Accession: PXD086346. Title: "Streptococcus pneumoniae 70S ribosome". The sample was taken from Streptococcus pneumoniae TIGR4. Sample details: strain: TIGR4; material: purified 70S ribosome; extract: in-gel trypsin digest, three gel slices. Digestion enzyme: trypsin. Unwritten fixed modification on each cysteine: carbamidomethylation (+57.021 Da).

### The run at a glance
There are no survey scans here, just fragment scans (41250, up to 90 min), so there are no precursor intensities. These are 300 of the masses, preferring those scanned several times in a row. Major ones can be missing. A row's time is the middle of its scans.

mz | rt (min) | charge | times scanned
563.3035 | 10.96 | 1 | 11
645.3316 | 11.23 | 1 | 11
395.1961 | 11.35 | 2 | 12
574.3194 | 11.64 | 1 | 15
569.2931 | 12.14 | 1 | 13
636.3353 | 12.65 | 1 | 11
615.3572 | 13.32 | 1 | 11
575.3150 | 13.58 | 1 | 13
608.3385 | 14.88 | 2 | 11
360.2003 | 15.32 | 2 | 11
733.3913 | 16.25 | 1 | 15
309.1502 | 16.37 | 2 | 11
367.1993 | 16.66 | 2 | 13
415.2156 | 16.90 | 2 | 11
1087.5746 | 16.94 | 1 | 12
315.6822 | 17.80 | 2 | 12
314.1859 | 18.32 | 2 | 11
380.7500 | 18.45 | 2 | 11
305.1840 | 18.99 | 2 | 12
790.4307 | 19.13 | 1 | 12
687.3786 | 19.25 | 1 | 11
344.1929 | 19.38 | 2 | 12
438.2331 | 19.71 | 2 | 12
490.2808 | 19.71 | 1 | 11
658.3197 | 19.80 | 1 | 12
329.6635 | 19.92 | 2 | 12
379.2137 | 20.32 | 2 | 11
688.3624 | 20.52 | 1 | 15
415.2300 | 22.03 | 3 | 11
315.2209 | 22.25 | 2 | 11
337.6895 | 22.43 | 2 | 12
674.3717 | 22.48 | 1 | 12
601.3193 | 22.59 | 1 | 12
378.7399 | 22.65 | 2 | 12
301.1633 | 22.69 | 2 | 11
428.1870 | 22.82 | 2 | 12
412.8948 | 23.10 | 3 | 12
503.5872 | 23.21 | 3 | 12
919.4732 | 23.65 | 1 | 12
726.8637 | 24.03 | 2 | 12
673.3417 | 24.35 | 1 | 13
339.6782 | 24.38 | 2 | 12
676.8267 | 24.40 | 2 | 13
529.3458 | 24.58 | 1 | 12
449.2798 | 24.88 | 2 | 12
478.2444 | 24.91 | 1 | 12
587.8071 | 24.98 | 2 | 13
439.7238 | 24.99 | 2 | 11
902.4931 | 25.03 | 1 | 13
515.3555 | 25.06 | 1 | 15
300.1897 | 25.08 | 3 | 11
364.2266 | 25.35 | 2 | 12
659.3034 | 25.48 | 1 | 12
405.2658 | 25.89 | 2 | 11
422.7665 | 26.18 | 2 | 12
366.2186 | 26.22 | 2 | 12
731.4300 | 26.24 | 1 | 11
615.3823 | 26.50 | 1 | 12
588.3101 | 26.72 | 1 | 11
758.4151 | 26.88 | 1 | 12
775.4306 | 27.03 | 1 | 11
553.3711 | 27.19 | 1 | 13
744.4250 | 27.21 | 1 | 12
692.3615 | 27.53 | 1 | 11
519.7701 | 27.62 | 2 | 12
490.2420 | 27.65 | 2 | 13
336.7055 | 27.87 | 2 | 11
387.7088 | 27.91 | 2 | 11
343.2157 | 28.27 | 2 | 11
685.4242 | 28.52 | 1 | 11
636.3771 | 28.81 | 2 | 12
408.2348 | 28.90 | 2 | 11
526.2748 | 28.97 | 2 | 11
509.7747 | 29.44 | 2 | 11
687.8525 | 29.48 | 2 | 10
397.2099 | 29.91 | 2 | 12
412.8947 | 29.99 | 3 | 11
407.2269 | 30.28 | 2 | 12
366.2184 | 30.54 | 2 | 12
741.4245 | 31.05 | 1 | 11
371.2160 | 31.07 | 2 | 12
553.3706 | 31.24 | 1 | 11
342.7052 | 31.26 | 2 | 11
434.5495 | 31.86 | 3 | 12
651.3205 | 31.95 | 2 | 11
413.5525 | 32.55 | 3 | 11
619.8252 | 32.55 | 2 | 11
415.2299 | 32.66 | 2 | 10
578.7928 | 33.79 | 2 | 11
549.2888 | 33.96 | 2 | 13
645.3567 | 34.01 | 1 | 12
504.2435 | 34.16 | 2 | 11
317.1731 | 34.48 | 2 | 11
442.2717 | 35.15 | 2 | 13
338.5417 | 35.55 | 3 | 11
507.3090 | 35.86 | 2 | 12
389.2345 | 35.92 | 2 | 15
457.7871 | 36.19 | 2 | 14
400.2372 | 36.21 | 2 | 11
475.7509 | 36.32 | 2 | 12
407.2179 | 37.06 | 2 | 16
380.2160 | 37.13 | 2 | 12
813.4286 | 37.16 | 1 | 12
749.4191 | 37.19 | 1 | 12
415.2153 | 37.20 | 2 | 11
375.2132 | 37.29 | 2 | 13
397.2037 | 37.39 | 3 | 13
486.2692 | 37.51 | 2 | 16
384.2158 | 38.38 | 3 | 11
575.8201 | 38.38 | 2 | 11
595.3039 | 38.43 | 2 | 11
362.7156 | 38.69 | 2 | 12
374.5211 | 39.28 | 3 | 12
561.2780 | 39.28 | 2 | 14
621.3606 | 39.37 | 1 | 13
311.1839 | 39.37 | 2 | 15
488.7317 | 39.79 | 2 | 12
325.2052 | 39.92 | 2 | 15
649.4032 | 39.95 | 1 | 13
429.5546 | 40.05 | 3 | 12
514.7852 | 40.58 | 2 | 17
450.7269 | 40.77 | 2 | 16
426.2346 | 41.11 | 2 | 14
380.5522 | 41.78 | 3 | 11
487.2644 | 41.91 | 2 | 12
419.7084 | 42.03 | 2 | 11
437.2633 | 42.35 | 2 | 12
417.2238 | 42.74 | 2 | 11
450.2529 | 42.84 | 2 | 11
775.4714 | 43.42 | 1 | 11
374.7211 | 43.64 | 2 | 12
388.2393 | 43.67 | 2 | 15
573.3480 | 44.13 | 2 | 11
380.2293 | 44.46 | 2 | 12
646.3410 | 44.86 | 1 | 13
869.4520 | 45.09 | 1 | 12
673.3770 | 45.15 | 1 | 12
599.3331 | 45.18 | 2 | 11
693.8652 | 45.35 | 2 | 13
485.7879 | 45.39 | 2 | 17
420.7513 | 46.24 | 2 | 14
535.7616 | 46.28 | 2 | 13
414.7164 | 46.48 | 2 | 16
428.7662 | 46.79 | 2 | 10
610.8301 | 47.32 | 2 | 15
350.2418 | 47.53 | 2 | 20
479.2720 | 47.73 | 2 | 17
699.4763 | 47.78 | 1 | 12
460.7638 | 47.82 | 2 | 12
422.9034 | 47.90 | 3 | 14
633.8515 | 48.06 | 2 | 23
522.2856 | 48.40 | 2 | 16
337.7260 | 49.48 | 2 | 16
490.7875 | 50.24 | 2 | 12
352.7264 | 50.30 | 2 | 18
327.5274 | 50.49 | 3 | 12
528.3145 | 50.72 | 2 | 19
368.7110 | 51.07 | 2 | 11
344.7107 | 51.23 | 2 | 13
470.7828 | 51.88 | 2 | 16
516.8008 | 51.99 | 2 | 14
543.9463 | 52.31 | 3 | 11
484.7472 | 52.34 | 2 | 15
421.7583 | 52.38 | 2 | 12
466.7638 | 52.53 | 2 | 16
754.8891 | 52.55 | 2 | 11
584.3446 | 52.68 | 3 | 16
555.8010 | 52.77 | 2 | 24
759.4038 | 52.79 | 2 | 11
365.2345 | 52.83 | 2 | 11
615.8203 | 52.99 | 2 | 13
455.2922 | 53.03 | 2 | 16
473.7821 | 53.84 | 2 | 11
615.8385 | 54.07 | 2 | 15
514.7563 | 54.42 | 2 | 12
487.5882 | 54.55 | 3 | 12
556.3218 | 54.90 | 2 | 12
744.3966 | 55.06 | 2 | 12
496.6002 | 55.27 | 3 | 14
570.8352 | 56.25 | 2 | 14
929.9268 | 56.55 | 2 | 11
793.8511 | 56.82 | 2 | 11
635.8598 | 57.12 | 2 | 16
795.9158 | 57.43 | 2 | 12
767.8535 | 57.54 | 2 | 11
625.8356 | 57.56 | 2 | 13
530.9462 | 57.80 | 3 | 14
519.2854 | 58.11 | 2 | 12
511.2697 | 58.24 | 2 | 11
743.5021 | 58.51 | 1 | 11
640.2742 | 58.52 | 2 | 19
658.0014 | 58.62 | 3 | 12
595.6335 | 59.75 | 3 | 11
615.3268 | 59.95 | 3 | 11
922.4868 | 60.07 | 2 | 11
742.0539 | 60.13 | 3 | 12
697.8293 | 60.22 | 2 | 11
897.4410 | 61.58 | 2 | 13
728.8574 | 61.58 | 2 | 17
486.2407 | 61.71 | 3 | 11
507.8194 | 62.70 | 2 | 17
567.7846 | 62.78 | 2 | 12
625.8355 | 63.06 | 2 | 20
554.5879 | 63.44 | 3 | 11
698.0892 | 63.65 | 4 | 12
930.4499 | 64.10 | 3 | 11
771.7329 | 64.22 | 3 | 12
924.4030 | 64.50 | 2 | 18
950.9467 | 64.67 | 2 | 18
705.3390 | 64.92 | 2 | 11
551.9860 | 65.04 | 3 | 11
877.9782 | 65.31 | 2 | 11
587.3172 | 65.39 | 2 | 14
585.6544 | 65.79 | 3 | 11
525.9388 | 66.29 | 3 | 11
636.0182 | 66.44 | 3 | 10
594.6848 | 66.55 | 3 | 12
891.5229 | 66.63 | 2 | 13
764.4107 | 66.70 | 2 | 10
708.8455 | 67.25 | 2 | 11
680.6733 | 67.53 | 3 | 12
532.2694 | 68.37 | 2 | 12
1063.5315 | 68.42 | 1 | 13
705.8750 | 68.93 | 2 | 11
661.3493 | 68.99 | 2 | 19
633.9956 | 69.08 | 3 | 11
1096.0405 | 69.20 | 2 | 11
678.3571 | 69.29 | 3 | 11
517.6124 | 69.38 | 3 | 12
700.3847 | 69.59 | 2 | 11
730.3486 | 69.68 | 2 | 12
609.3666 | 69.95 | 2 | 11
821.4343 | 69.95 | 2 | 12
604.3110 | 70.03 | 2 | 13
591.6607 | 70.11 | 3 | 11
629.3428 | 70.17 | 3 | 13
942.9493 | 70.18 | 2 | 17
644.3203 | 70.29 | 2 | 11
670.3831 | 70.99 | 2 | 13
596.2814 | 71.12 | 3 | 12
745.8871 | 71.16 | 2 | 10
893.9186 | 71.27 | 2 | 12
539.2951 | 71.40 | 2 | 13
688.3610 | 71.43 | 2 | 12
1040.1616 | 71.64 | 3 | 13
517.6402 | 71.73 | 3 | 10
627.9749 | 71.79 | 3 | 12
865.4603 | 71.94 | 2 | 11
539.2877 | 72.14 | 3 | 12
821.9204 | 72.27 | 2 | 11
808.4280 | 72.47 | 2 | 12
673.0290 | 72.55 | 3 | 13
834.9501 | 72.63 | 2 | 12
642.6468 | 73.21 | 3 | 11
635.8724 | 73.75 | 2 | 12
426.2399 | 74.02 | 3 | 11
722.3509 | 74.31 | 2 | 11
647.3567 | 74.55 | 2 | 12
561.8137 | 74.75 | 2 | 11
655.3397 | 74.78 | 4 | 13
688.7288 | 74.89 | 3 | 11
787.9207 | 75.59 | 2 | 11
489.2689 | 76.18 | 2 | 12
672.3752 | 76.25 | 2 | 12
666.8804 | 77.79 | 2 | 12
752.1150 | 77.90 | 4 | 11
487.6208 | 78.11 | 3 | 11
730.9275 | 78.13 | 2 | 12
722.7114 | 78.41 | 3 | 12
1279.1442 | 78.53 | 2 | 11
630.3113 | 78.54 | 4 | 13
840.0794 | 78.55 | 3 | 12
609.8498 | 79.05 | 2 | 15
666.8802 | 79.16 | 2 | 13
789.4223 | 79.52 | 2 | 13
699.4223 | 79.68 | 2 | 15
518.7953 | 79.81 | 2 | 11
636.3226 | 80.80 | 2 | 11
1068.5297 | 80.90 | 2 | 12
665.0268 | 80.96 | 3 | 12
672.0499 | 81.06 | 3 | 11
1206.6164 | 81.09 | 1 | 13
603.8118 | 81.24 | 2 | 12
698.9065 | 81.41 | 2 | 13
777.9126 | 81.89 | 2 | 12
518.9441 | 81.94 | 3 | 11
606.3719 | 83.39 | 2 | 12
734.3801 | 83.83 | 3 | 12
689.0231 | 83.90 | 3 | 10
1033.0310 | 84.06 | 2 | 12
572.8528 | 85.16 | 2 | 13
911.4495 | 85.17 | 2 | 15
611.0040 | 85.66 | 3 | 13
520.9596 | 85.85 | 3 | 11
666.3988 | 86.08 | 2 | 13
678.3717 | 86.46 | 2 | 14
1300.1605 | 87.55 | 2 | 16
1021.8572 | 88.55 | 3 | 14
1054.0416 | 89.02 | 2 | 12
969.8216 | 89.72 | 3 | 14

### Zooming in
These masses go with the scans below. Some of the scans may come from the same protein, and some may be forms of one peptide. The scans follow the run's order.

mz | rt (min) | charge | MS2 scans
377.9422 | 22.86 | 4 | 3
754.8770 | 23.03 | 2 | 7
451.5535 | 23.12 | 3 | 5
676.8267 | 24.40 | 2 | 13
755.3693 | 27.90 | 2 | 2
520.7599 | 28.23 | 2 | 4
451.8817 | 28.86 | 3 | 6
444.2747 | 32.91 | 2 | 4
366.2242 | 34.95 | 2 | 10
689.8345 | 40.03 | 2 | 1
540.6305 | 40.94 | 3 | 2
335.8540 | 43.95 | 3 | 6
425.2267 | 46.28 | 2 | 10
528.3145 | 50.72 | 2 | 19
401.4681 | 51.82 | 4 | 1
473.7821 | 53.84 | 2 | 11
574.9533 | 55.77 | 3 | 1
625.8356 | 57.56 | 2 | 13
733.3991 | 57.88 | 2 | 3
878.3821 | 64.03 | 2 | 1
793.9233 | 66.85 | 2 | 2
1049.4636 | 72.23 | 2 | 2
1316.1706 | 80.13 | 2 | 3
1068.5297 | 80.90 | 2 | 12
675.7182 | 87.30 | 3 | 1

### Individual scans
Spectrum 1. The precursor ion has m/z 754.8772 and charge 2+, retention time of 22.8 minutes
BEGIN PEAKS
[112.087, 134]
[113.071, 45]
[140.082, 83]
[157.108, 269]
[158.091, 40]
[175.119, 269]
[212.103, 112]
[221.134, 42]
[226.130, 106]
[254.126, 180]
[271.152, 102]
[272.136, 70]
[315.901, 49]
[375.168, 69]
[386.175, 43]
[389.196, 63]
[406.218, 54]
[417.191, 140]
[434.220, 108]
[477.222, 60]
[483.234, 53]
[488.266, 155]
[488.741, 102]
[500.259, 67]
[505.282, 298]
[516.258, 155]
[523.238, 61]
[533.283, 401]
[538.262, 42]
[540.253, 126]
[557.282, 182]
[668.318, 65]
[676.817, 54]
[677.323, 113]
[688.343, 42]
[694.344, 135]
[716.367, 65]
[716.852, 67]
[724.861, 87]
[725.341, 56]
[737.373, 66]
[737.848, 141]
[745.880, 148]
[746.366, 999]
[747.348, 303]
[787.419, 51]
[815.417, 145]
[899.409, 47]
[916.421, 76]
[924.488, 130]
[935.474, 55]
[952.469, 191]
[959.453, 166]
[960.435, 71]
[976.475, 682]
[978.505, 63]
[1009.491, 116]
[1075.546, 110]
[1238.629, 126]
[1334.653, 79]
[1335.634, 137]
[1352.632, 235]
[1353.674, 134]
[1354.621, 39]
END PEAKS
What it could be:
#1 RNYVPGQHGPNNR	near certain, 99%
Protein: Small ribosomal subunit protein uS4 (rpsD, P66565)
Annotated peaks: 112.09 R-NH3 immonium, 157.11 y1-H2O, 158.09 y1-NH3, 175.12 y1, 212.10 internal PN, 254.13 b2-NH3, 271.15 b2, 272.14 y2-NH3, 386.18 y3-NH3, 406.22 a3, 417.19 b3-NH3, 434.22 b3, 477.22 internal PGQHG, 483.23 y4-NH3, 488.74 y9(2+), 500.26 y4, 516.26 b4-NH3, 533.28 b4, 540.25 y5-NH3, 557.28 y5, 668.32 y12-NH3(2+), 676.82 y12(2+), 677.32 y6-NH3, 694.34 y6, 745.88 p-H2O(2+), 746.37 p-NH3(2+), 787.42 a7, 815.42 b7, 924.49 a8, 952.47 b8, 959.45 y9-NH3, 976.48 y9, 1009.49 b9, 1075.55 y10, 1334.65 b12, 1335.63 y12-NH3, 1352.63 y12

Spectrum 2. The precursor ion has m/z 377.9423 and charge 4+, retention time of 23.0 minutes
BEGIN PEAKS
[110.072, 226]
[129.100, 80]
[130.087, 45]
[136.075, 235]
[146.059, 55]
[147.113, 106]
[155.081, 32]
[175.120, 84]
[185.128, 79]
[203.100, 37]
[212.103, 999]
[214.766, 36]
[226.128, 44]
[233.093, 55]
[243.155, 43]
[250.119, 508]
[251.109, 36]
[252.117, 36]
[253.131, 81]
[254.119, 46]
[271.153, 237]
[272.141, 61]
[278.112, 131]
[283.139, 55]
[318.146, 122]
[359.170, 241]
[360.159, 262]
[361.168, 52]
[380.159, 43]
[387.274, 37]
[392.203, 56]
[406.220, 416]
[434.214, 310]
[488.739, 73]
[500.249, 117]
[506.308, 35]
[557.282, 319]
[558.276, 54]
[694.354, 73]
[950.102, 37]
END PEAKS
The same neutral mass as scan 1, at another charge and at about the same time. The peaks in common include scan 1's b2, b3, y1, y4, y5 and y9(2+).
What it could be:
#1 RNYVPGQHGPNNR	near certain, 99%
Protein: Small ribosomal subunit protein uS4 (rpsD, P66565)
Annotated peaks: 110.07 H immonium, 136.08 Y immonium, 175.12 y1, 243.16 a2, 271.15 b2, 272.14 y2-NH3, 283.14 internal PGQ, 406.22 a3, 434.21 b3, 488.74 y9(2+), 500.25 y4, 557.28 y5

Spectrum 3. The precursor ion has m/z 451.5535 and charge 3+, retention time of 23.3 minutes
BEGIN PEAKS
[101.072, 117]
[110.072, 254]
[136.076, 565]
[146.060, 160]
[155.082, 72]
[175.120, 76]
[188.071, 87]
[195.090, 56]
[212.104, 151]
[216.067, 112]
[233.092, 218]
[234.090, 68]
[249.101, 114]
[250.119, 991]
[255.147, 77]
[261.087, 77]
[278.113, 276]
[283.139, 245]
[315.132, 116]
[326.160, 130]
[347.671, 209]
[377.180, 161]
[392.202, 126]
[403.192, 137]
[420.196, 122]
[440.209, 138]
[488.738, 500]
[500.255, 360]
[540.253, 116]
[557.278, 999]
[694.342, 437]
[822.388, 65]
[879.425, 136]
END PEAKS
Compared with scan 1, the neutral mass is about 156.10 Da lighter. Shared peaks include scan 1's y1, y4, y5, y6 and y9(2+). Moved by the same mass: that scan's b3 to 278.11 (b2 here), b4 to 377.18 (b3 here).
What it could be:
#1 NYVPGQHGPNNR	near certain, 99%
Protein: Small ribosomal subunit protein uS4 (rpsD, P66565)
Annotated peaks: 101.07 Q immonium, 110.07 H immonium, 136.08 Y immonium, 155.08 internal PG, 175.12 y1, 212.10 internal PN, 250.12 a2, 261.09 b2-NH3, 278.11 b2, 283.14 internal PGQ, 326.16 y9(3+), 347.67 y6(2+), 377.18 b3, 403.19 y7-NH3(2+), 420.20 internal PGQH, 440.21 y8(2+), 488.74 y9(2+), 500.26 y4, 540.25 y5-NH3, 557.28 y5, 694.34 y6, 822.39 y7, 879.43 y8

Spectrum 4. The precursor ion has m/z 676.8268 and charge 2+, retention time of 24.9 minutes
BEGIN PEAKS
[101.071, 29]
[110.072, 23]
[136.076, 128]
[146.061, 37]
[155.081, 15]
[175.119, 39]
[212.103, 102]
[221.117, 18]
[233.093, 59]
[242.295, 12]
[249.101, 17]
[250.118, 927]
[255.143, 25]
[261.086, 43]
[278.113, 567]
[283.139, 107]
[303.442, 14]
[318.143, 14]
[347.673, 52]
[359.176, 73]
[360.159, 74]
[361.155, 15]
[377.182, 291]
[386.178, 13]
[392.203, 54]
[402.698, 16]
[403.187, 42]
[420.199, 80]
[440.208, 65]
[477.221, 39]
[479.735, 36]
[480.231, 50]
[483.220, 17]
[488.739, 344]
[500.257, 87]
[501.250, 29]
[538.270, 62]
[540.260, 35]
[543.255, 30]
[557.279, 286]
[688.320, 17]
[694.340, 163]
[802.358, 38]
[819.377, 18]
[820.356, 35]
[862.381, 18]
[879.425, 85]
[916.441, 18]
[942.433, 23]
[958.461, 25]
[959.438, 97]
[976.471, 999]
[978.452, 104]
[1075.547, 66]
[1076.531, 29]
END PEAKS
The same neutral mass as scan 3, in a different charge state, but 2 min later. The peaks in common include that scan's y1, y4, y5, y6, y6(2+), y8, y8(2+) and y9(2+).
What it could be:
#1 NYVPGQHGPNNR	near certain, 99%
Protein: Small ribosomal subunit protein uS4 (rpsD, P66565)
Annotated peaks: 101.07 Q immonium, 110.07 H immonium, 136.08 Y immonium, 155.08 internal PG, 175.12 y1, 212.10 internal PN, 250.12 a2, 261.09 b2-NH3, 278.11 b2, 283.14 internal PGQ, 347.67 y6(2+), 360.16 b3-NH3, 377.18 b3, 386.18 y3-NH3, 403.19 y7-NH3(2+), 420.20 internal PGQH, 440.21 y8(2+), 477.22 internal PGQHG, 488.74 y9(2+), 500.26 y4, 538.27 y10(2+), 557.28 y5, 694.34 y6, 879.43 y8, 959.44 y9-NH3, 976.47 y9, 1075.55 y10

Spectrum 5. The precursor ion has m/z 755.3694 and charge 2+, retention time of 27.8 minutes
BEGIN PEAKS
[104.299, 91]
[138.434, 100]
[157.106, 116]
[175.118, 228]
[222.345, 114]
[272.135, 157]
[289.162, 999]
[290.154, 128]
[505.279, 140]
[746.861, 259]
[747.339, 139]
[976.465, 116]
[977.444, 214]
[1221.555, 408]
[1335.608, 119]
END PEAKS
Against scan 1, this peptide measures about 0.98 Da heavier. The peaks in common include scan 1's y1. Shifted by that mass: that scan's b12 to 1335.61, y9 to 977.44.
What it could be:
#1 RNYVPGQHGPN(deam)NR	likely, 65%
Protein: Small ribosomal subunit protein uS4 (rpsD, P66565), if the peptide is right
Annotated peaks: 157.11 y1-H2O, 175.12 y1, 272.14 y2-NH3, 289.16 y2, 746.86 p-NH3(2+), 977.44 y9, 1221.56 b11, 1335.61 b12

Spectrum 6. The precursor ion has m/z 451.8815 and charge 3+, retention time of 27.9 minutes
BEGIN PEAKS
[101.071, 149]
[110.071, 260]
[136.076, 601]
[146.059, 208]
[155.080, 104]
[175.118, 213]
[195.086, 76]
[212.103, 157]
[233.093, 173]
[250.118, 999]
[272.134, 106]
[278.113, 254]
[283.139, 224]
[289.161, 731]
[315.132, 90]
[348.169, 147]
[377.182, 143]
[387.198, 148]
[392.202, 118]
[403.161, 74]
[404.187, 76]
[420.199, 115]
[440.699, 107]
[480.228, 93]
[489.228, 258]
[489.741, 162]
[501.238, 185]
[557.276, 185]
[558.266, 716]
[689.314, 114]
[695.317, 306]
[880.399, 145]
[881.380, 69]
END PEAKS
Against scan 4, the neutral mass is about 0.98 Da heavier. The peaks in common include scan 4's b2, b3 and y1. Shifted by that mass, divided by the ion's charge: that scan's y4 to 501.24, y5 to 558.27, y6 to 695.32, y6(2+) to 348.17, y8 to 880.40.
What it could be:
#1 NYVPGQHGPN(deam)NR	near certain, 98%
Protein: Small ribosomal subunit protein uS4 (rpsD, P66565)
Annotated peaks: 101.07 Q immonium, 110.07 H immonium, 136.08 Y immonium, 155.08 internal PG, 175.12 y1, 195.09 internal HG, 250.12 a2, 272.13 y2-NH3, 278.11 b2, 283.14 internal PGQ, 289.16 y2, 348.17 y6(2+), 377.18 b3, 404.19 y3, 420.20 internal PGQH, 440.70 y8(2+), 489.23 y9(2+), 501.24 y4, 558.27 y5, 695.32 y6, 880.40 y8

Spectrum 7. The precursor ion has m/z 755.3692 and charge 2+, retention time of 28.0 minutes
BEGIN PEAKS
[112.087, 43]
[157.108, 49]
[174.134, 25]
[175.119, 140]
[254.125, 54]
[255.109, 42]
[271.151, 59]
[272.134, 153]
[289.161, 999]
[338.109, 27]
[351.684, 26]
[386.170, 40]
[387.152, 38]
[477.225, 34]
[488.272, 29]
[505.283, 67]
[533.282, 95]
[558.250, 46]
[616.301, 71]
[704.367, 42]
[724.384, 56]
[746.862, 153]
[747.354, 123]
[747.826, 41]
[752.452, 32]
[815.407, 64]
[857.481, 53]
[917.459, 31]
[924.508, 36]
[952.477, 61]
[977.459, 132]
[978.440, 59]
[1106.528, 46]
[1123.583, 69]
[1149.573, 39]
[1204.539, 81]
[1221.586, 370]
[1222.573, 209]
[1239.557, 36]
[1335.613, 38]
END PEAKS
Relative to scan 1, the neutral mass is about 0.98 Da heavier. Recurring here: scan 1's b2, b4, b7, b8 and y1. Moved by the same mass: that scan's b12 to 1335.61, y9 to 977.46.
What it could be:
#1 RNYVPGQHGPN(deam)NR	near certain, 99%
Protein: Small ribosomal subunit protein uS4 (rpsD, P66565)
Annotated peaks: 112.09 R-NH3 immonium, 157.11 y1-H2O, 175.12 y1, 254.13 b2-NH3, 271.15 b2, 272.13 y2-NH3, 289.16 y2, 533.28 b4, 746.86 p-NH3(2+), 815.41 b7, 952.48 b8, 977.46 y9, 1106.53 b10, 1204.54 b11-NH3, 1221.59 b11, 1222.57 y11-NH3, 1335.61 b12

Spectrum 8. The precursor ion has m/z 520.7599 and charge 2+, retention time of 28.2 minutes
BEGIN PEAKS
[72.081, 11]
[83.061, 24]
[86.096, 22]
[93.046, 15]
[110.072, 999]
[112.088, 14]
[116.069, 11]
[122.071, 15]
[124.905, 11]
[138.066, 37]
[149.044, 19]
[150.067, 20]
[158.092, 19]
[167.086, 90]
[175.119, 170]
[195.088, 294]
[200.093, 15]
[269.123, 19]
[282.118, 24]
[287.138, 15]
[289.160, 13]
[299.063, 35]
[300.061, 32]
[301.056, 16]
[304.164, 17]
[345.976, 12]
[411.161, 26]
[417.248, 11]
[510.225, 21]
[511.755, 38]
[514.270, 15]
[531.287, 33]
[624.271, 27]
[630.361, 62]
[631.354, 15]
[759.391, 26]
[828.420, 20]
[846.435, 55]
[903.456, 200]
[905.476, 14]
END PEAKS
What it could be:
#1 HGSEVNLER	near certain, 99%
Protein: Riboflavin synthase (ribE, A0A0H2UN48)
Annotated peaks: 72.08 V immonium, 86.10 L/I immonium, 110.07 H immonium, 112.09 R-NH3 immonium, 158.09 y1-NH3, 175.12 y1, 195.09 b2, 282.12 b3, 287.14 y2-NH3, 304.16 y2, 411.16 b4, 417.25 y3, 510.23 b5, 511.76 p-H2O(2+), 514.27 y4-NH3, 531.29 y4, 624.27 b6, 630.36 y5, 759.39 y6, 828.42 y7-H2O, 846.44 y7, 903.46 y8

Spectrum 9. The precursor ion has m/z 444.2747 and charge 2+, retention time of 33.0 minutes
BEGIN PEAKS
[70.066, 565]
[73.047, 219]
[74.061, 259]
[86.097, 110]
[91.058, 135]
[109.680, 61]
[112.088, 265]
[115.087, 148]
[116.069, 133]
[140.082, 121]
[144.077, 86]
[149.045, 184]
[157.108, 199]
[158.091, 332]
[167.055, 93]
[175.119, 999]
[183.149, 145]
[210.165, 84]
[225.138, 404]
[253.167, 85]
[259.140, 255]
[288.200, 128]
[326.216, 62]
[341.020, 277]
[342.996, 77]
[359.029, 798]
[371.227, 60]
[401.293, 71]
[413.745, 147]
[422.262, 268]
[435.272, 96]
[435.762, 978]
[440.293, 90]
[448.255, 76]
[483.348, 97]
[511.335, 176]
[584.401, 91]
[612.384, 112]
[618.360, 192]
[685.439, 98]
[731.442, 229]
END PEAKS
What it could be:
#1 RLGLATTR	near certain, 99%
Protein: Small ribosomal subunit protein uS4 (rpsD, P66565)
Annotated peaks: 74.06 T immonium, 86.10 L/I immonium, 112.09 R-NH3 immonium, 157.11 y1-H2O, 158.09 y1-NH3, 175.12 y1, 253.17 b2-NH3, 259.14 y2-NH3, 435.27 p-H2O(2+), 435.76 p-NH3(2+), 448.26 y4, 511.34 b5, 612.38 b6, 618.36 y6, 731.44 y7

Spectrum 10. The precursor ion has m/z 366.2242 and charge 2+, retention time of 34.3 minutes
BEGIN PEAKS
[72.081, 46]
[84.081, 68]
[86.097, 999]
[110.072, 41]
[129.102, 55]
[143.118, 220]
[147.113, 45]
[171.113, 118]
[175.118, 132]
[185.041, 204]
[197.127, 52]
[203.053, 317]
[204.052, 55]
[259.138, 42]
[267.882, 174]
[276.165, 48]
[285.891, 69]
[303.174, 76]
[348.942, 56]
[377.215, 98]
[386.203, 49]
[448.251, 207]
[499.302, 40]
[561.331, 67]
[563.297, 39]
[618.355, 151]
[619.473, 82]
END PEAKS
Relative to scan 9, the neutral mass is about 156.10 Da lighter. The peaks in common include that scan's y1, y4 and y6.
What it could be:
#1 LGLATTR	near certain, 99%
Protein: Small ribosomal subunit protein uS4 (rpsD, P66565)
Annotated peaks: 86.10 L/I immonium, 143.12 a2, 171.11 b2, 175.12 y1, 259.14 y2-NH3, 276.17 y2, 377.22 y3, 448.25 y4, 561.33 y5, 618.36 y6

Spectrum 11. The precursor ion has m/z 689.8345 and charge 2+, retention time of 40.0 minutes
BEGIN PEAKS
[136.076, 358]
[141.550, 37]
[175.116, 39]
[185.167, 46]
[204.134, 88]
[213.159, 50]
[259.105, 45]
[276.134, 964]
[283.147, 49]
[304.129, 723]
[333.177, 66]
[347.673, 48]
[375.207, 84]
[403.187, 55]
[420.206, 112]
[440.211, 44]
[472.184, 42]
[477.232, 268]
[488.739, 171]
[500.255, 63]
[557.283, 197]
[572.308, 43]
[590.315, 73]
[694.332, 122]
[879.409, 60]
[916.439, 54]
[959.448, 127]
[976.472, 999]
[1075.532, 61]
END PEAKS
Compared with scan 4, the neutral mass is about 26.02 Da heavier. Recurring here: that scan's y1, y6, y6(2+) and y10. Shifted by that mass: scan 4's b2 to 304.13.
What it could be:
#1 (+26)-NYVPGQHGPNNR	very likely, 85%
Protein: Small ribosomal subunit protein uS4 (rpsD, P66565)
Annotated peaks: 136.08 Y immonium, 175.12 y1, 276.13 a2, 304.13 b2, 347.67 y6(2+), 375.21 a3, 403.19 b7-NH3(2+), 440.21 b8(2+), 488.74 b9(2+), 500.26 b4, 557.28 b5, 694.33 y6, 879.41 b8, 959.45 b9-NH3, 976.47 b9, 1075.53 y10

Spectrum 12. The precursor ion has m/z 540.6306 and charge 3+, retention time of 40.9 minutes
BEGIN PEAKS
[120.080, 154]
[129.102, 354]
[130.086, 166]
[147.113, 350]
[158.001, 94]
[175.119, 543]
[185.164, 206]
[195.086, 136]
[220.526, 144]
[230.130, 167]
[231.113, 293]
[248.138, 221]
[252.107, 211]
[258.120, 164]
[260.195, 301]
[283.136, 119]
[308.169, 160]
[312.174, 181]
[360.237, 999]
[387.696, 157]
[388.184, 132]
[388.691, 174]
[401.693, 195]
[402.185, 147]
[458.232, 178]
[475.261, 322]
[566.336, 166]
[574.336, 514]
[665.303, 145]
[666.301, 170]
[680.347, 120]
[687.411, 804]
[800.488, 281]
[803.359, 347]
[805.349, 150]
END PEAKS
What it could be:
#1 QFVNHGHILVDGKR	very likely, 90%
Protein: Small ribosomal subunit protein uS4 (rpsD, P66565)
Annotated peaks: 120.08 F immonium, 175.12 y1, 195.09 internal HG, 248.14 a2, 252.11 internal NH, 258.12 b2-H2O, 308.17 internal GHI, 360.24 y3, 401.69 b7-H2O(2+), 402.19 b7-NH3(2+), 458.23 y4-NH3, 475.26 y4, 574.34 y5, 665.30 b6-H2O, 666.30 b6-NH3, 687.41 y6, 800.49 y7, 803.36 b7-NH3

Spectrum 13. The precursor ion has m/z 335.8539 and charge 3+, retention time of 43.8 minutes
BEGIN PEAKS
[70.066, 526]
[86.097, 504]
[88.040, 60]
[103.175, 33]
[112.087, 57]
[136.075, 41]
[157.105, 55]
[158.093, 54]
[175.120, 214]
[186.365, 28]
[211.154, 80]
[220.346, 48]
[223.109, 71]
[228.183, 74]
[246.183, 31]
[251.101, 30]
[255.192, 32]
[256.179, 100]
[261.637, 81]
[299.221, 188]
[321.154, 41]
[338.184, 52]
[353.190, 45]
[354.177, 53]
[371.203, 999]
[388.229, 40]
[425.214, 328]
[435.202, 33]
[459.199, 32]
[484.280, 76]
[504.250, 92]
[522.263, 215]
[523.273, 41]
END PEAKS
What it could be:
#1 RVDIPSYR	near certain, 99%
Protein: Small ribosomal subunit protein uS4 (rpsD, P66565)
Annotated peaks: 70.07 P immonium, 86.10 L/I immonium, 88.04 D immonium, 112.09 R-NH3 immonium, 136.08 Y immonium, 158.09 y1-NH3, 175.12 y1, 223.11 internal SY-CO, 228.18 a2, 251.10 internal SY, 256.18 b2, 261.64 y4(2+), 321.15 y2-NH3, 338.18 y2, 353.19 b3-H2O, 354.18 b3-NH3, 371.20 b3, 425.21 y3, 484.28 b4, 504.25 y4-H2O, 522.26 y4

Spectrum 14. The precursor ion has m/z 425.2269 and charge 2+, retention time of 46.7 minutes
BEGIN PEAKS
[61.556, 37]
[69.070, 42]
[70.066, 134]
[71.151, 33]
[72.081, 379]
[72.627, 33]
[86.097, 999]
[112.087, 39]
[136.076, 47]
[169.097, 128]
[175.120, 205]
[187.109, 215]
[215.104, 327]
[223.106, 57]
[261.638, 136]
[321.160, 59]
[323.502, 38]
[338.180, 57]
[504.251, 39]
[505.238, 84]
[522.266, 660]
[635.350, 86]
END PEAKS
Compared with scan 13, the neutral mass is about 156.10 Da lighter. Shared peaks include scan 13's y1, y2, y4 and y4(2+). Shifted by that mass: scan 13's b3 to 215.10 (b2 here).
What it could be:
#1 VDIPSYR	very likely, 95%
Protein: Small ribosomal subunit protein uS4 (rpsD, P66565)
Annotated peaks: 70.07 P immonium, 72.08 V immonium, 86.10 L/I immonium, 112.09 R-NH3 immonium, 136.08 Y immonium, 175.12 y1, 187.11 a2, 215.10 b2, 261.64 y4(2+), 321.16 y2-NH3, 338.18 y2, 504.25 y4-H2O, 505.24 y4-NH3, 522.27 y4, 635.35 y5

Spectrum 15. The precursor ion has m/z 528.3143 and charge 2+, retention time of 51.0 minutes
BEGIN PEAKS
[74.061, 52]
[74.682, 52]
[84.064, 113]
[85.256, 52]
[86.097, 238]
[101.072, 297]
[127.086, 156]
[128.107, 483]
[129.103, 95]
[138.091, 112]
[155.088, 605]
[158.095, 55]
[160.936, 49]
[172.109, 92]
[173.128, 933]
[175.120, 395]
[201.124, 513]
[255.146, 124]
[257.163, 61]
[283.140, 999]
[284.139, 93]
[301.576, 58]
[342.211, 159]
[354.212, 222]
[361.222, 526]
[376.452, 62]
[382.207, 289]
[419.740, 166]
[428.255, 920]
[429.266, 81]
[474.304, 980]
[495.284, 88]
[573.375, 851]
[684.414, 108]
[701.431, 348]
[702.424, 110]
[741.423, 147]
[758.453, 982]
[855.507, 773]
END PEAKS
What it could be:
#1 VTPGQVISVR	near certain, 99%
Protein: Small ribosomal subunit protein uS4 (rpsD, P66565)
Annotated peaks: 74.06 T immonium, 86.10 L/I immonium, 101.07 Q immonium, 158.10 y1-NH3, 173.13 a2, 175.12 y1, 201.12 b2, 257.16 y2-NH3, 283.14 internal PGQ, 342.21 y6-H2O(2+), 361.22 y3, 382.21 internal PGQV, 419.74 y8-NH3(2+), 428.26 y8(2+), 474.30 y4, 573.38 y5, 701.43 y6, 741.42 y7-NH3, 758.45 y7, 855.51 y8

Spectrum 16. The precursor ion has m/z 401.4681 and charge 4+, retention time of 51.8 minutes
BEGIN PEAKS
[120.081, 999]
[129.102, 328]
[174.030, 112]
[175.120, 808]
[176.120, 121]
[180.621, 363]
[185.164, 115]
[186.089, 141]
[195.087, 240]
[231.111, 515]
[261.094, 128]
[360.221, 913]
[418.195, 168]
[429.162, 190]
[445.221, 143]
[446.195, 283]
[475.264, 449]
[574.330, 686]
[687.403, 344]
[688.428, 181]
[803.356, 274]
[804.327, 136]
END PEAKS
Against scan 12, this peptide measures about 17.03 Da lighter. Recurring here: that scan's y1, y4, y5 and y6.
What it could be:
#1 (pyro)-QFVNHGHILVDGKR	very likely, 90%
Protein: Small ribosomal subunit protein uS4 (rpsD, P66565)
Annotated peaks: 120.08 F immonium, 175.12 y1, 180.62 y3(2+), 195.09 internal HG, 231.11 a2, 475.26 y4, 574.33 y5, 687.40 y6, 803.36 b7

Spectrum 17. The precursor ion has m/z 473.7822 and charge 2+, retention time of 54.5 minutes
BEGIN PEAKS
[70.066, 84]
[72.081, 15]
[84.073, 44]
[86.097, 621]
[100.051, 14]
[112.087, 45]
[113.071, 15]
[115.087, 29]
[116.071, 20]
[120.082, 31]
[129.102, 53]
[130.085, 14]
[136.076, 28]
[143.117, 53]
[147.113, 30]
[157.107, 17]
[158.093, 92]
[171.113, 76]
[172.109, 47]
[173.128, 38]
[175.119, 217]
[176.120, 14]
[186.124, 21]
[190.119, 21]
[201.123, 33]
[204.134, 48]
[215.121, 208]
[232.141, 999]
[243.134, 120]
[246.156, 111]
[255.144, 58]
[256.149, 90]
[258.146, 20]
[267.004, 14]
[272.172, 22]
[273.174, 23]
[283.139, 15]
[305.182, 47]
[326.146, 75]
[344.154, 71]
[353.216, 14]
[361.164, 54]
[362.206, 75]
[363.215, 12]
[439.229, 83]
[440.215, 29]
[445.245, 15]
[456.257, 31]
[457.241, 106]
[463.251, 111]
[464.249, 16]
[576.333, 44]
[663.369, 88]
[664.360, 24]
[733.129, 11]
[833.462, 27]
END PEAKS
What it could be:
#1 LGLSLTGTGK	near certain, 99%
Protein: Small ribosomal subunit protein uS4 (rpsD, P66565)
Annotated peaks: 86.10 L/I immonium, 129.10 y1-H2O, 130.09 y1-NH3, 143.12 a2, 147.11 y1, 171.11 b2, 186.12 y2-H2O, 204.13 y2, 258.15 internal GLS, 305.18 y3, 353.22 b4-H2O, 362.21 y4, 445.25 y5-H2O, 463.25 y5, 576.33 y6, 663.37 y7

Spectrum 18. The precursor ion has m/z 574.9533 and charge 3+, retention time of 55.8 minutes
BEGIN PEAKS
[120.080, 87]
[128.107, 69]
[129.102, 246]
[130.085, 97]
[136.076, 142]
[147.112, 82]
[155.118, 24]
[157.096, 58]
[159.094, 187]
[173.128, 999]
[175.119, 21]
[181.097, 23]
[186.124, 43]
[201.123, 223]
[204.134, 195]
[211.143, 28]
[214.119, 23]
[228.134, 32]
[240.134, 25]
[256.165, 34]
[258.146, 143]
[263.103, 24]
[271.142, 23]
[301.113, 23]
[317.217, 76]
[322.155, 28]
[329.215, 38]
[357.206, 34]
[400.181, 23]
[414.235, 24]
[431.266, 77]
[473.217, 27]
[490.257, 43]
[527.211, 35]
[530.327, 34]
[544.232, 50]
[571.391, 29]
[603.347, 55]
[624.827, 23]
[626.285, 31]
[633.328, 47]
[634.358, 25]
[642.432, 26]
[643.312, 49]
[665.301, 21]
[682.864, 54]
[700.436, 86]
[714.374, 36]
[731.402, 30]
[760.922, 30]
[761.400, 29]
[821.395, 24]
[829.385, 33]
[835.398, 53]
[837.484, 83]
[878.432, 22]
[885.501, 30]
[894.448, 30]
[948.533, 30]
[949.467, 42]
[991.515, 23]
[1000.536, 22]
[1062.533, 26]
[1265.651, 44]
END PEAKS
What it could be:
#1 KDDNAVWYQINTQK	near certain, 99%
Protein: Riboflavin synthase (ribE, A0A0H2UN48)
Annotated peaks: 129.10 y1-H2O, 130.09 y1-NH3, 136.08 Y immonium, 147.11 y1, 159.09 W immonium, 258.15 y2-NH3, 301.11 internal DNA, 322.16 b6(2+), 357.21 y6-H2O(2+), 400.18 internal DNAV, 490.26 y4, 527.21 b5-NH3, 544.23 b5, 603.35 y5, 626.29 b6-NH3, 643.31 b6, 682.86 y11(2+), 714.37 y6-NH3, 731.40 y6, 829.39 b7, 1062.53 y8-H2O

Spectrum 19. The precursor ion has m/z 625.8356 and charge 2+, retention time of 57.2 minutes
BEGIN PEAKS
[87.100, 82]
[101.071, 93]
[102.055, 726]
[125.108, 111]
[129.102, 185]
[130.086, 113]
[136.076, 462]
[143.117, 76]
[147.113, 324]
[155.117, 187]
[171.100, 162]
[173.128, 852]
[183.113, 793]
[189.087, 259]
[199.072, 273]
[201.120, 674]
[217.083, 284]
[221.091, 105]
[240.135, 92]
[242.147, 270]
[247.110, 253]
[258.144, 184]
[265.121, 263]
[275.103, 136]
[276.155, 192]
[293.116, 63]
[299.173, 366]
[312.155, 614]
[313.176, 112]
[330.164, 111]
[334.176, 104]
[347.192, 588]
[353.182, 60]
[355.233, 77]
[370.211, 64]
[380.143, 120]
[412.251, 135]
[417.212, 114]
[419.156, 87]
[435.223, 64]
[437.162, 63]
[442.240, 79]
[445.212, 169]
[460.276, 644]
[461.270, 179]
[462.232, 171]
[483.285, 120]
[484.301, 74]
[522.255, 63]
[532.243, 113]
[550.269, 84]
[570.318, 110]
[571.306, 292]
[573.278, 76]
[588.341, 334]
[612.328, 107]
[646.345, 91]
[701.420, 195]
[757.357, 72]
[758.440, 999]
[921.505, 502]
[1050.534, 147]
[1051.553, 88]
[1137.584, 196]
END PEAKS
What it could be:
#1 LSEYGLQLAEK	near certain, 99%
Protein: Small ribosomal subunit protein uS4 (rpsD, P66565)
Annotated peaks: 101.07 Q immonium, 102.06 E immonium, 129.10 y1-H2O, 130.09 y1-NH3, 136.08 Y immonium, 147.11 y1, 173.13 a2, 183.11 b2-H2O, 189.09 internal SE-CO, 199.07 internal SE-H2O, 201.12 b2, 217.08 internal SE, 221.09 internal YG, 242.15 internal LQ, 258.14 y2-H2O, 275.10 internal EY-H2O, 276.16 y2, 293.12 internal EY, 299.17 internal GLQ, 312.16 b3-H2O, 330.16 b3, 334.18 internal YGL, 347.19 y3, 355.23 internal LQL, 380.14 internal SEY, 460.28 y4, 462.23 internal YGLQ, 532.24 b5-H2O, 570.32 y5-H2O, 571.31 y5-NH3, 588.34 y5, 701.42 y6, 758.44 y7, 921.51 y8, 1050.53 y9, 1137.58 y10

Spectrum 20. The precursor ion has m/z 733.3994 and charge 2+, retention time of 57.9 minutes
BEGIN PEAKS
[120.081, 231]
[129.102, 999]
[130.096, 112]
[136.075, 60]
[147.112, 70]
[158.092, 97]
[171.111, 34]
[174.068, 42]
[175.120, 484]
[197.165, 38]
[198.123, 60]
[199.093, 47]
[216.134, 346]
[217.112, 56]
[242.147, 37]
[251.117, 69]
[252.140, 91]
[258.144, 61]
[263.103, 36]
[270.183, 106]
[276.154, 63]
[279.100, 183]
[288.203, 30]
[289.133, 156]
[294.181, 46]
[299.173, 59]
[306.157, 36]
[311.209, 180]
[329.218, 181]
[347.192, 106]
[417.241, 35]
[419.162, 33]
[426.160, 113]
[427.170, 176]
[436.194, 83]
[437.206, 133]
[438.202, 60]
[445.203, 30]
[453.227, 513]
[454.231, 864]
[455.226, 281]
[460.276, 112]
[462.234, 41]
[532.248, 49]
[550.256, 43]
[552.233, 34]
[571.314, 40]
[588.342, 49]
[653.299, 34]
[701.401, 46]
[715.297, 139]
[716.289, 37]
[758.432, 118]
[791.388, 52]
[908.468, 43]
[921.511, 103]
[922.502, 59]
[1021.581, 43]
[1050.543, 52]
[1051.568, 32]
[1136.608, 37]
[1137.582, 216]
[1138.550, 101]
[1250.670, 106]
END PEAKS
Relative to scan 19, this peptide measures about 215.13 Da heavier. Recurring here: scan 19's y2, y3, y4, y5, y7, y8, y9 and y10.
What it could be:
#1 SKLSEYGLQLAEK	near certain, 99%
Protein: Small ribosomal subunit protein uS4 (rpsD, P66565)
Annotated peaks: 129.10 y1-H2O, 136.08 Y immonium, 147.11 y1, 198.12 b2-H2O, 216.13 b2, 258.14 y2-H2O, 276.15 y2, 299.17 internal GLQ, 311.21 b3-H2O, 329.22 b3, 347.19 y3, 460.28 y4, 462.23 internal YGLQ, 571.31 y5-NH3, 588.34 y5, 758.43 y7, 921.51 y8, 1050.54 y9, 1137.58 y10, 1250.67 y11

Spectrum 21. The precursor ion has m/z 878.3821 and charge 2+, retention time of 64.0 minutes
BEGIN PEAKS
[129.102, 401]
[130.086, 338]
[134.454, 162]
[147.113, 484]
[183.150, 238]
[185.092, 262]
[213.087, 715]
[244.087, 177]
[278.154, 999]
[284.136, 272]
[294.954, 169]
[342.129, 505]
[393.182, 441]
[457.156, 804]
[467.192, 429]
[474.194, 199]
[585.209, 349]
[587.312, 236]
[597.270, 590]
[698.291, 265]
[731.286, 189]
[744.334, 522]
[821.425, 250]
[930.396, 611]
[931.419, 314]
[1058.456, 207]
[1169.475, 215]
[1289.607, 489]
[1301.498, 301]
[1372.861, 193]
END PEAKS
What it could be:
#1 LPDEDQQGEFGFDMK	near certain, 98%
Protein: Cell division protein SepF (sepF, P0CB77)
Annotated peaks: 129.10 y1-H2O, 130.09 y1-NH3, 147.11 y1, 183.15 a2, 185.09 internal PD-CO, 213.09 internal PD, 278.15 y2, 342.13 internal PDE, 393.18 y3, 457.16 internal PDED, 467.19 internal FGFD, 585.21 internal PDEDQ, 597.27 y5, 698.29 b6, 744.33 y6, 930.40 y8, 1058.46 y9, 1169.48 y10-NH3

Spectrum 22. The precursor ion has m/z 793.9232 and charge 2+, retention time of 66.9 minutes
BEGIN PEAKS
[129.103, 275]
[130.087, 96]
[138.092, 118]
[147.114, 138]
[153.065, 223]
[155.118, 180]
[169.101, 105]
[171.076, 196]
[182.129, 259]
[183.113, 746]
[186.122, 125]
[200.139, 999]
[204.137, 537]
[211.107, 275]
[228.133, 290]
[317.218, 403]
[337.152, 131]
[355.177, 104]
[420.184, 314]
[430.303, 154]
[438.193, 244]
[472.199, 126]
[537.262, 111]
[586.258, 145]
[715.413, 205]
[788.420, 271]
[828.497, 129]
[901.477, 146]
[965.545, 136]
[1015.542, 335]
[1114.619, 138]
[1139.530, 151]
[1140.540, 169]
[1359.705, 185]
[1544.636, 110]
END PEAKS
What it could be:
#1 QVGSTVNLENDILGK	near certain, 99%
Protein: Riboflavin synthase (ribE, A0A0H2UN48)
Annotated peaks: 129.10 y1-H2O, 130.09 y1-NH3, 147.11 y1, 186.12 y2-H2O, 200.14 a2, 204.14 y2, 211.11 b2-NH3, 228.13 b2, 317.22 y3, 430.30 y4, 788.42 y7, 1015.54 y9, 1114.62 y10, 1139.53 b11-H2O, 1140.54 b11-H2O 13C, 1359.71 y13

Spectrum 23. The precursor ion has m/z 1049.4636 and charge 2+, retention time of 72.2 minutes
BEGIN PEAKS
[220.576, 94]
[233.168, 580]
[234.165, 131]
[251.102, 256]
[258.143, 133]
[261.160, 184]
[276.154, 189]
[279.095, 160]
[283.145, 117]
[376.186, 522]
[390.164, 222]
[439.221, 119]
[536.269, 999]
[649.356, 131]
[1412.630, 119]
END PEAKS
What it could be:
#1 FIDYFTEDEDSSLPYEK	very likely, 90%
Protein: Cell division protein SepF (sepF, P0CB77)
Annotated peaks: 233.17 a2, 258.14 y2-H2O, 261.16 b2, 276.15 y2, 376.19 b3, 390.16 internal PYE, 439.22 y3, 536.27 y4, 649.36 y5, 1412.63 y12

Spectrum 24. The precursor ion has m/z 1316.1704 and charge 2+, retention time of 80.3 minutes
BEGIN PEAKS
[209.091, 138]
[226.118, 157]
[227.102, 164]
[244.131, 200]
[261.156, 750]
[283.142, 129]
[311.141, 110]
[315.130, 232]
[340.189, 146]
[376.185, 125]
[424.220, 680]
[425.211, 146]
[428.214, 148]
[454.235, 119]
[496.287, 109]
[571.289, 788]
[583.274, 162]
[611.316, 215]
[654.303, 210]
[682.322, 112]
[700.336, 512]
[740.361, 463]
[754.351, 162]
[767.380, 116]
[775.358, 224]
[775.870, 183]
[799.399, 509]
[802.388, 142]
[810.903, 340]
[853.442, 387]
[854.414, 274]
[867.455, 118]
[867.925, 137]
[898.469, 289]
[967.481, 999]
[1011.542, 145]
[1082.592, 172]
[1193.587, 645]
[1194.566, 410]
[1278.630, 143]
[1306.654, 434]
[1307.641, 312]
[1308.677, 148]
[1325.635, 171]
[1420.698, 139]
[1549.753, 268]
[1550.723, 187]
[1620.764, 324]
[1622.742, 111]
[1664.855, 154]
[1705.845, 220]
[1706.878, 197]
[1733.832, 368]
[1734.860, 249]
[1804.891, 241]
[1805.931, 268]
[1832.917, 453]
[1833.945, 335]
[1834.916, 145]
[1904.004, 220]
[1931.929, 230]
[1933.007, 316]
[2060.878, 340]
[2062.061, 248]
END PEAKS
What it could be:
#1 LPERDEINPEINEALVVEFYNK	near certain, 99%
Protein: Small ribosomal subunit protein uS4 (rpsD, P66565)
Annotated peaks: 209.09 internal PE-H2O, 227.10 internal PE, 244.13 y2-NH3, 261.16 y2, 283.14 internal FY-CO, 311.14 internal FY, 315.13 internal NEA, 340.19 b3, 376.19 internal VEF, 424.22 y3, 428.21 internal INEA, 496.29 b4, 571.29 y4, 583.27 internal PEINE, 611.32 b5, 682.32 y5-H2O, 700.34 y5, 740.36 b6, 799.40 y6, 802.39 b14-NH3(2+), 810.90 b14(2+), 853.44 b7, 867.46 b15(2+), 898.47 y7, 967.48 b8, 1011.54 y8, 1082.59 y9, 1193.59 b10, 1306.65 b11, 1307.64 p-NH3(2+), 1420.70 b12, 1549.75 b13, 1620.76 b14, 1664.86 y14, 1832.92 b16

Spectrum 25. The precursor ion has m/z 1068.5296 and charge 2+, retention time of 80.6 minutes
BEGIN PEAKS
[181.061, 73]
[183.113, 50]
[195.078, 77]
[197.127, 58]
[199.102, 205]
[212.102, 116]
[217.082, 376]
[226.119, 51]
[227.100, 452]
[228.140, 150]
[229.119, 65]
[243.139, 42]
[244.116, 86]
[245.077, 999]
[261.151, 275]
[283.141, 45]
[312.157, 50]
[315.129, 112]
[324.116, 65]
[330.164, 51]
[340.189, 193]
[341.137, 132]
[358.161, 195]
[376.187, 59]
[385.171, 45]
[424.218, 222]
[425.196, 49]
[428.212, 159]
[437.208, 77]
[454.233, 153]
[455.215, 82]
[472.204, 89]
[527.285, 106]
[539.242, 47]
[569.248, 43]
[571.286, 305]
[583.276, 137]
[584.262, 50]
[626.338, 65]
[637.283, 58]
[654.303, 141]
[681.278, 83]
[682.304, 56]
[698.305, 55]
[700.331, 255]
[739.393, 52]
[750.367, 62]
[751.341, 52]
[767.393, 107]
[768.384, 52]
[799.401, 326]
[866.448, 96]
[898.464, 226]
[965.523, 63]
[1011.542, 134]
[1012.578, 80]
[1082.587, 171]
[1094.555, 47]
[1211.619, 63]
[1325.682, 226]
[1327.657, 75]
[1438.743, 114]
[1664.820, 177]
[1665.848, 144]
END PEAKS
Against scan 24, the neutral mass is about 495.28 Da lighter. Shared peaks include that scan's y3, y4, y5, y6, y7, y8, y9 and y14. Shifted by that mass: that scan's b6 to 245.08 (b2 here), b7 to 358.16 (b3 here), b8 to 472.20 (b4 here), b10 to 698.31 (b6 here).
What it could be:
#1 DEINPEINEALVVEFYNK	near certain, 99%
Protein: Small ribosomal subunit protein uS4 (rpsD, P66565)
Annotated peaks: 212.10 internal NP, 217.08 a2, 227.10 internal PE, 229.12 internal VE, 245.08 b2, 261.15 y2, 315.13 internal NEA, 330.16 a3, 358.16 b3, 376.19 internal VEF, 424.22 y3, 428.21 internal INEA, 472.20 b4, 569.25 b5, 571.29 y4, 654.30 internal PEINEA, 681.28 b6-NH3, 698.31 b6, 700.33 y5, 799.40 y6, 898.46 y7, 1011.54 y8, 1082.59 y9, 1211.62 y10, 1325.68 y11, 1438.74 y12, 1664.82 y14

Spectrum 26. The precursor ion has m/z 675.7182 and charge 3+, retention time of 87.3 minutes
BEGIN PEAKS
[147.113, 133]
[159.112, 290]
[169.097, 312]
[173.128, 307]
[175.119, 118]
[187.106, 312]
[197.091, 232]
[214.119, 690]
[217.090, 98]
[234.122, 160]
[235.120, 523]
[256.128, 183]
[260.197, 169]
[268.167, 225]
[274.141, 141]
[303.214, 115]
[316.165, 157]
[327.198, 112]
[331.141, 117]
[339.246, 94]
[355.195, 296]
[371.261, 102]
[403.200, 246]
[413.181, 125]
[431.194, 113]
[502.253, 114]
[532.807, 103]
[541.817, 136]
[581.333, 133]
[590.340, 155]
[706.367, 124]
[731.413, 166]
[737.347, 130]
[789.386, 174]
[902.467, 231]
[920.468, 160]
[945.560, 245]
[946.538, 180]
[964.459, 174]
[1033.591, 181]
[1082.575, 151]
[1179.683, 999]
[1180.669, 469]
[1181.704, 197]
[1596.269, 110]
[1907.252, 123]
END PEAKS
What it could be:
#1 VNFSVSVIPHTLEQTILK	very likely, 90%
Protein: Riboflavin synthase (ribE, A0A0H2UN48)
Annotated peaks: 147.11 y1, 197.09 b2-NH3, 214.12 b2, 256.13 internal SVS-H2O, 260.20 y2, 274.14 internal SVS, 431.19 b4-NH3, 532.81 y9-H2O(2+), 541.82 y9(2+), 581.33 y10-H2O(2+), 590.34 y10(2+), 731.41 y13-NH3(2+), 945.56 y8, 1179.68 y10

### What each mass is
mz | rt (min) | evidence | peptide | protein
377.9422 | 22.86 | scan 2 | RNYVPGQHGPNNR | rpsD
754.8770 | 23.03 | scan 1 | RNYVPGQHGPNNR | rpsD
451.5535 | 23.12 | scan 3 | NYVPGQHGPNNR | rpsD
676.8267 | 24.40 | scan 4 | NYVPGQHGPNNR | rpsD
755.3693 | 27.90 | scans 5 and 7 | RNYVPGQHGPN(deam)NR | rpsD
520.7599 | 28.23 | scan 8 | HGSEVNLER | ribE
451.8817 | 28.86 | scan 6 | NYVPGQHGPN(deam)NR | rpsD
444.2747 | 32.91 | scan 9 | RLGLATTR | rpsD
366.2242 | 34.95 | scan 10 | LGLATTR | rpsD
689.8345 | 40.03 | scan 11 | (+26)-NYVPGQHGPNNR | rpsD
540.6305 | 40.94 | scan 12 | QFVNHGHILVDGKR | rpsD
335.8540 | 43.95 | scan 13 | RVDIPSYR | rpsD
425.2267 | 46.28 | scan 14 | VDIPSYR | rpsD
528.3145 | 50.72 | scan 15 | VTPGQVISVR | rpsD
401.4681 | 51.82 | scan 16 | (pyro)-QFVNHGHILVDGKR | rpsD
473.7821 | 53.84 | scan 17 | LGLSLTGTGK | rpsD
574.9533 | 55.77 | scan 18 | KDDNAVWYQINTQK | ribE
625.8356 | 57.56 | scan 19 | LSEYGLQLAEK | rpsD
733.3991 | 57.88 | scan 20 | SKLSEYGLQLAEK | rpsD
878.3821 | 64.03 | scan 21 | LPDEDQQGEFGFDMK | sepF
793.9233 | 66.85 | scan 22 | QVGSTVNLENDILGK | ribE
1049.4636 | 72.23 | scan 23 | FIDYFTEDEDSSLPYEK | sepF
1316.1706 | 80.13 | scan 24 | LPERDEINPEINEALVVEFYNK | rpsD
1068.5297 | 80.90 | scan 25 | DEINPEINEALVVEFYNK | rpsD
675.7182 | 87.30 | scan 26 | VNFSVSVIPHTLEQTILK | ribE

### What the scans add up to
- Scans 1, 2, 3, 4, 6, 7, 9, 10, 11, 12, 13, 14, 15, 16, 17, 19, 20, 24 and 25: 13 peptides of Small ribosomal subunit protein uS4 (rpsD, P66565). These scans cover residues 15-24, 29-54, 101-108, 113-143 and 180-201 of its 203 residues. Scan 5 may belong here too.
- Scans 8, 18, 22 and 26: 4 peptides of Riboflavin synthase (ribE, A0A0H2UN48). These scans cover residues 77-85, 113-126, 153-170 and 173-187 of its 211 residues.
- Scans 21 and 23: 2 peptides of Cell division protein SepF (sepF, P0CB77). These scans cover residues 10-26 and 160-174 of its 179 residues.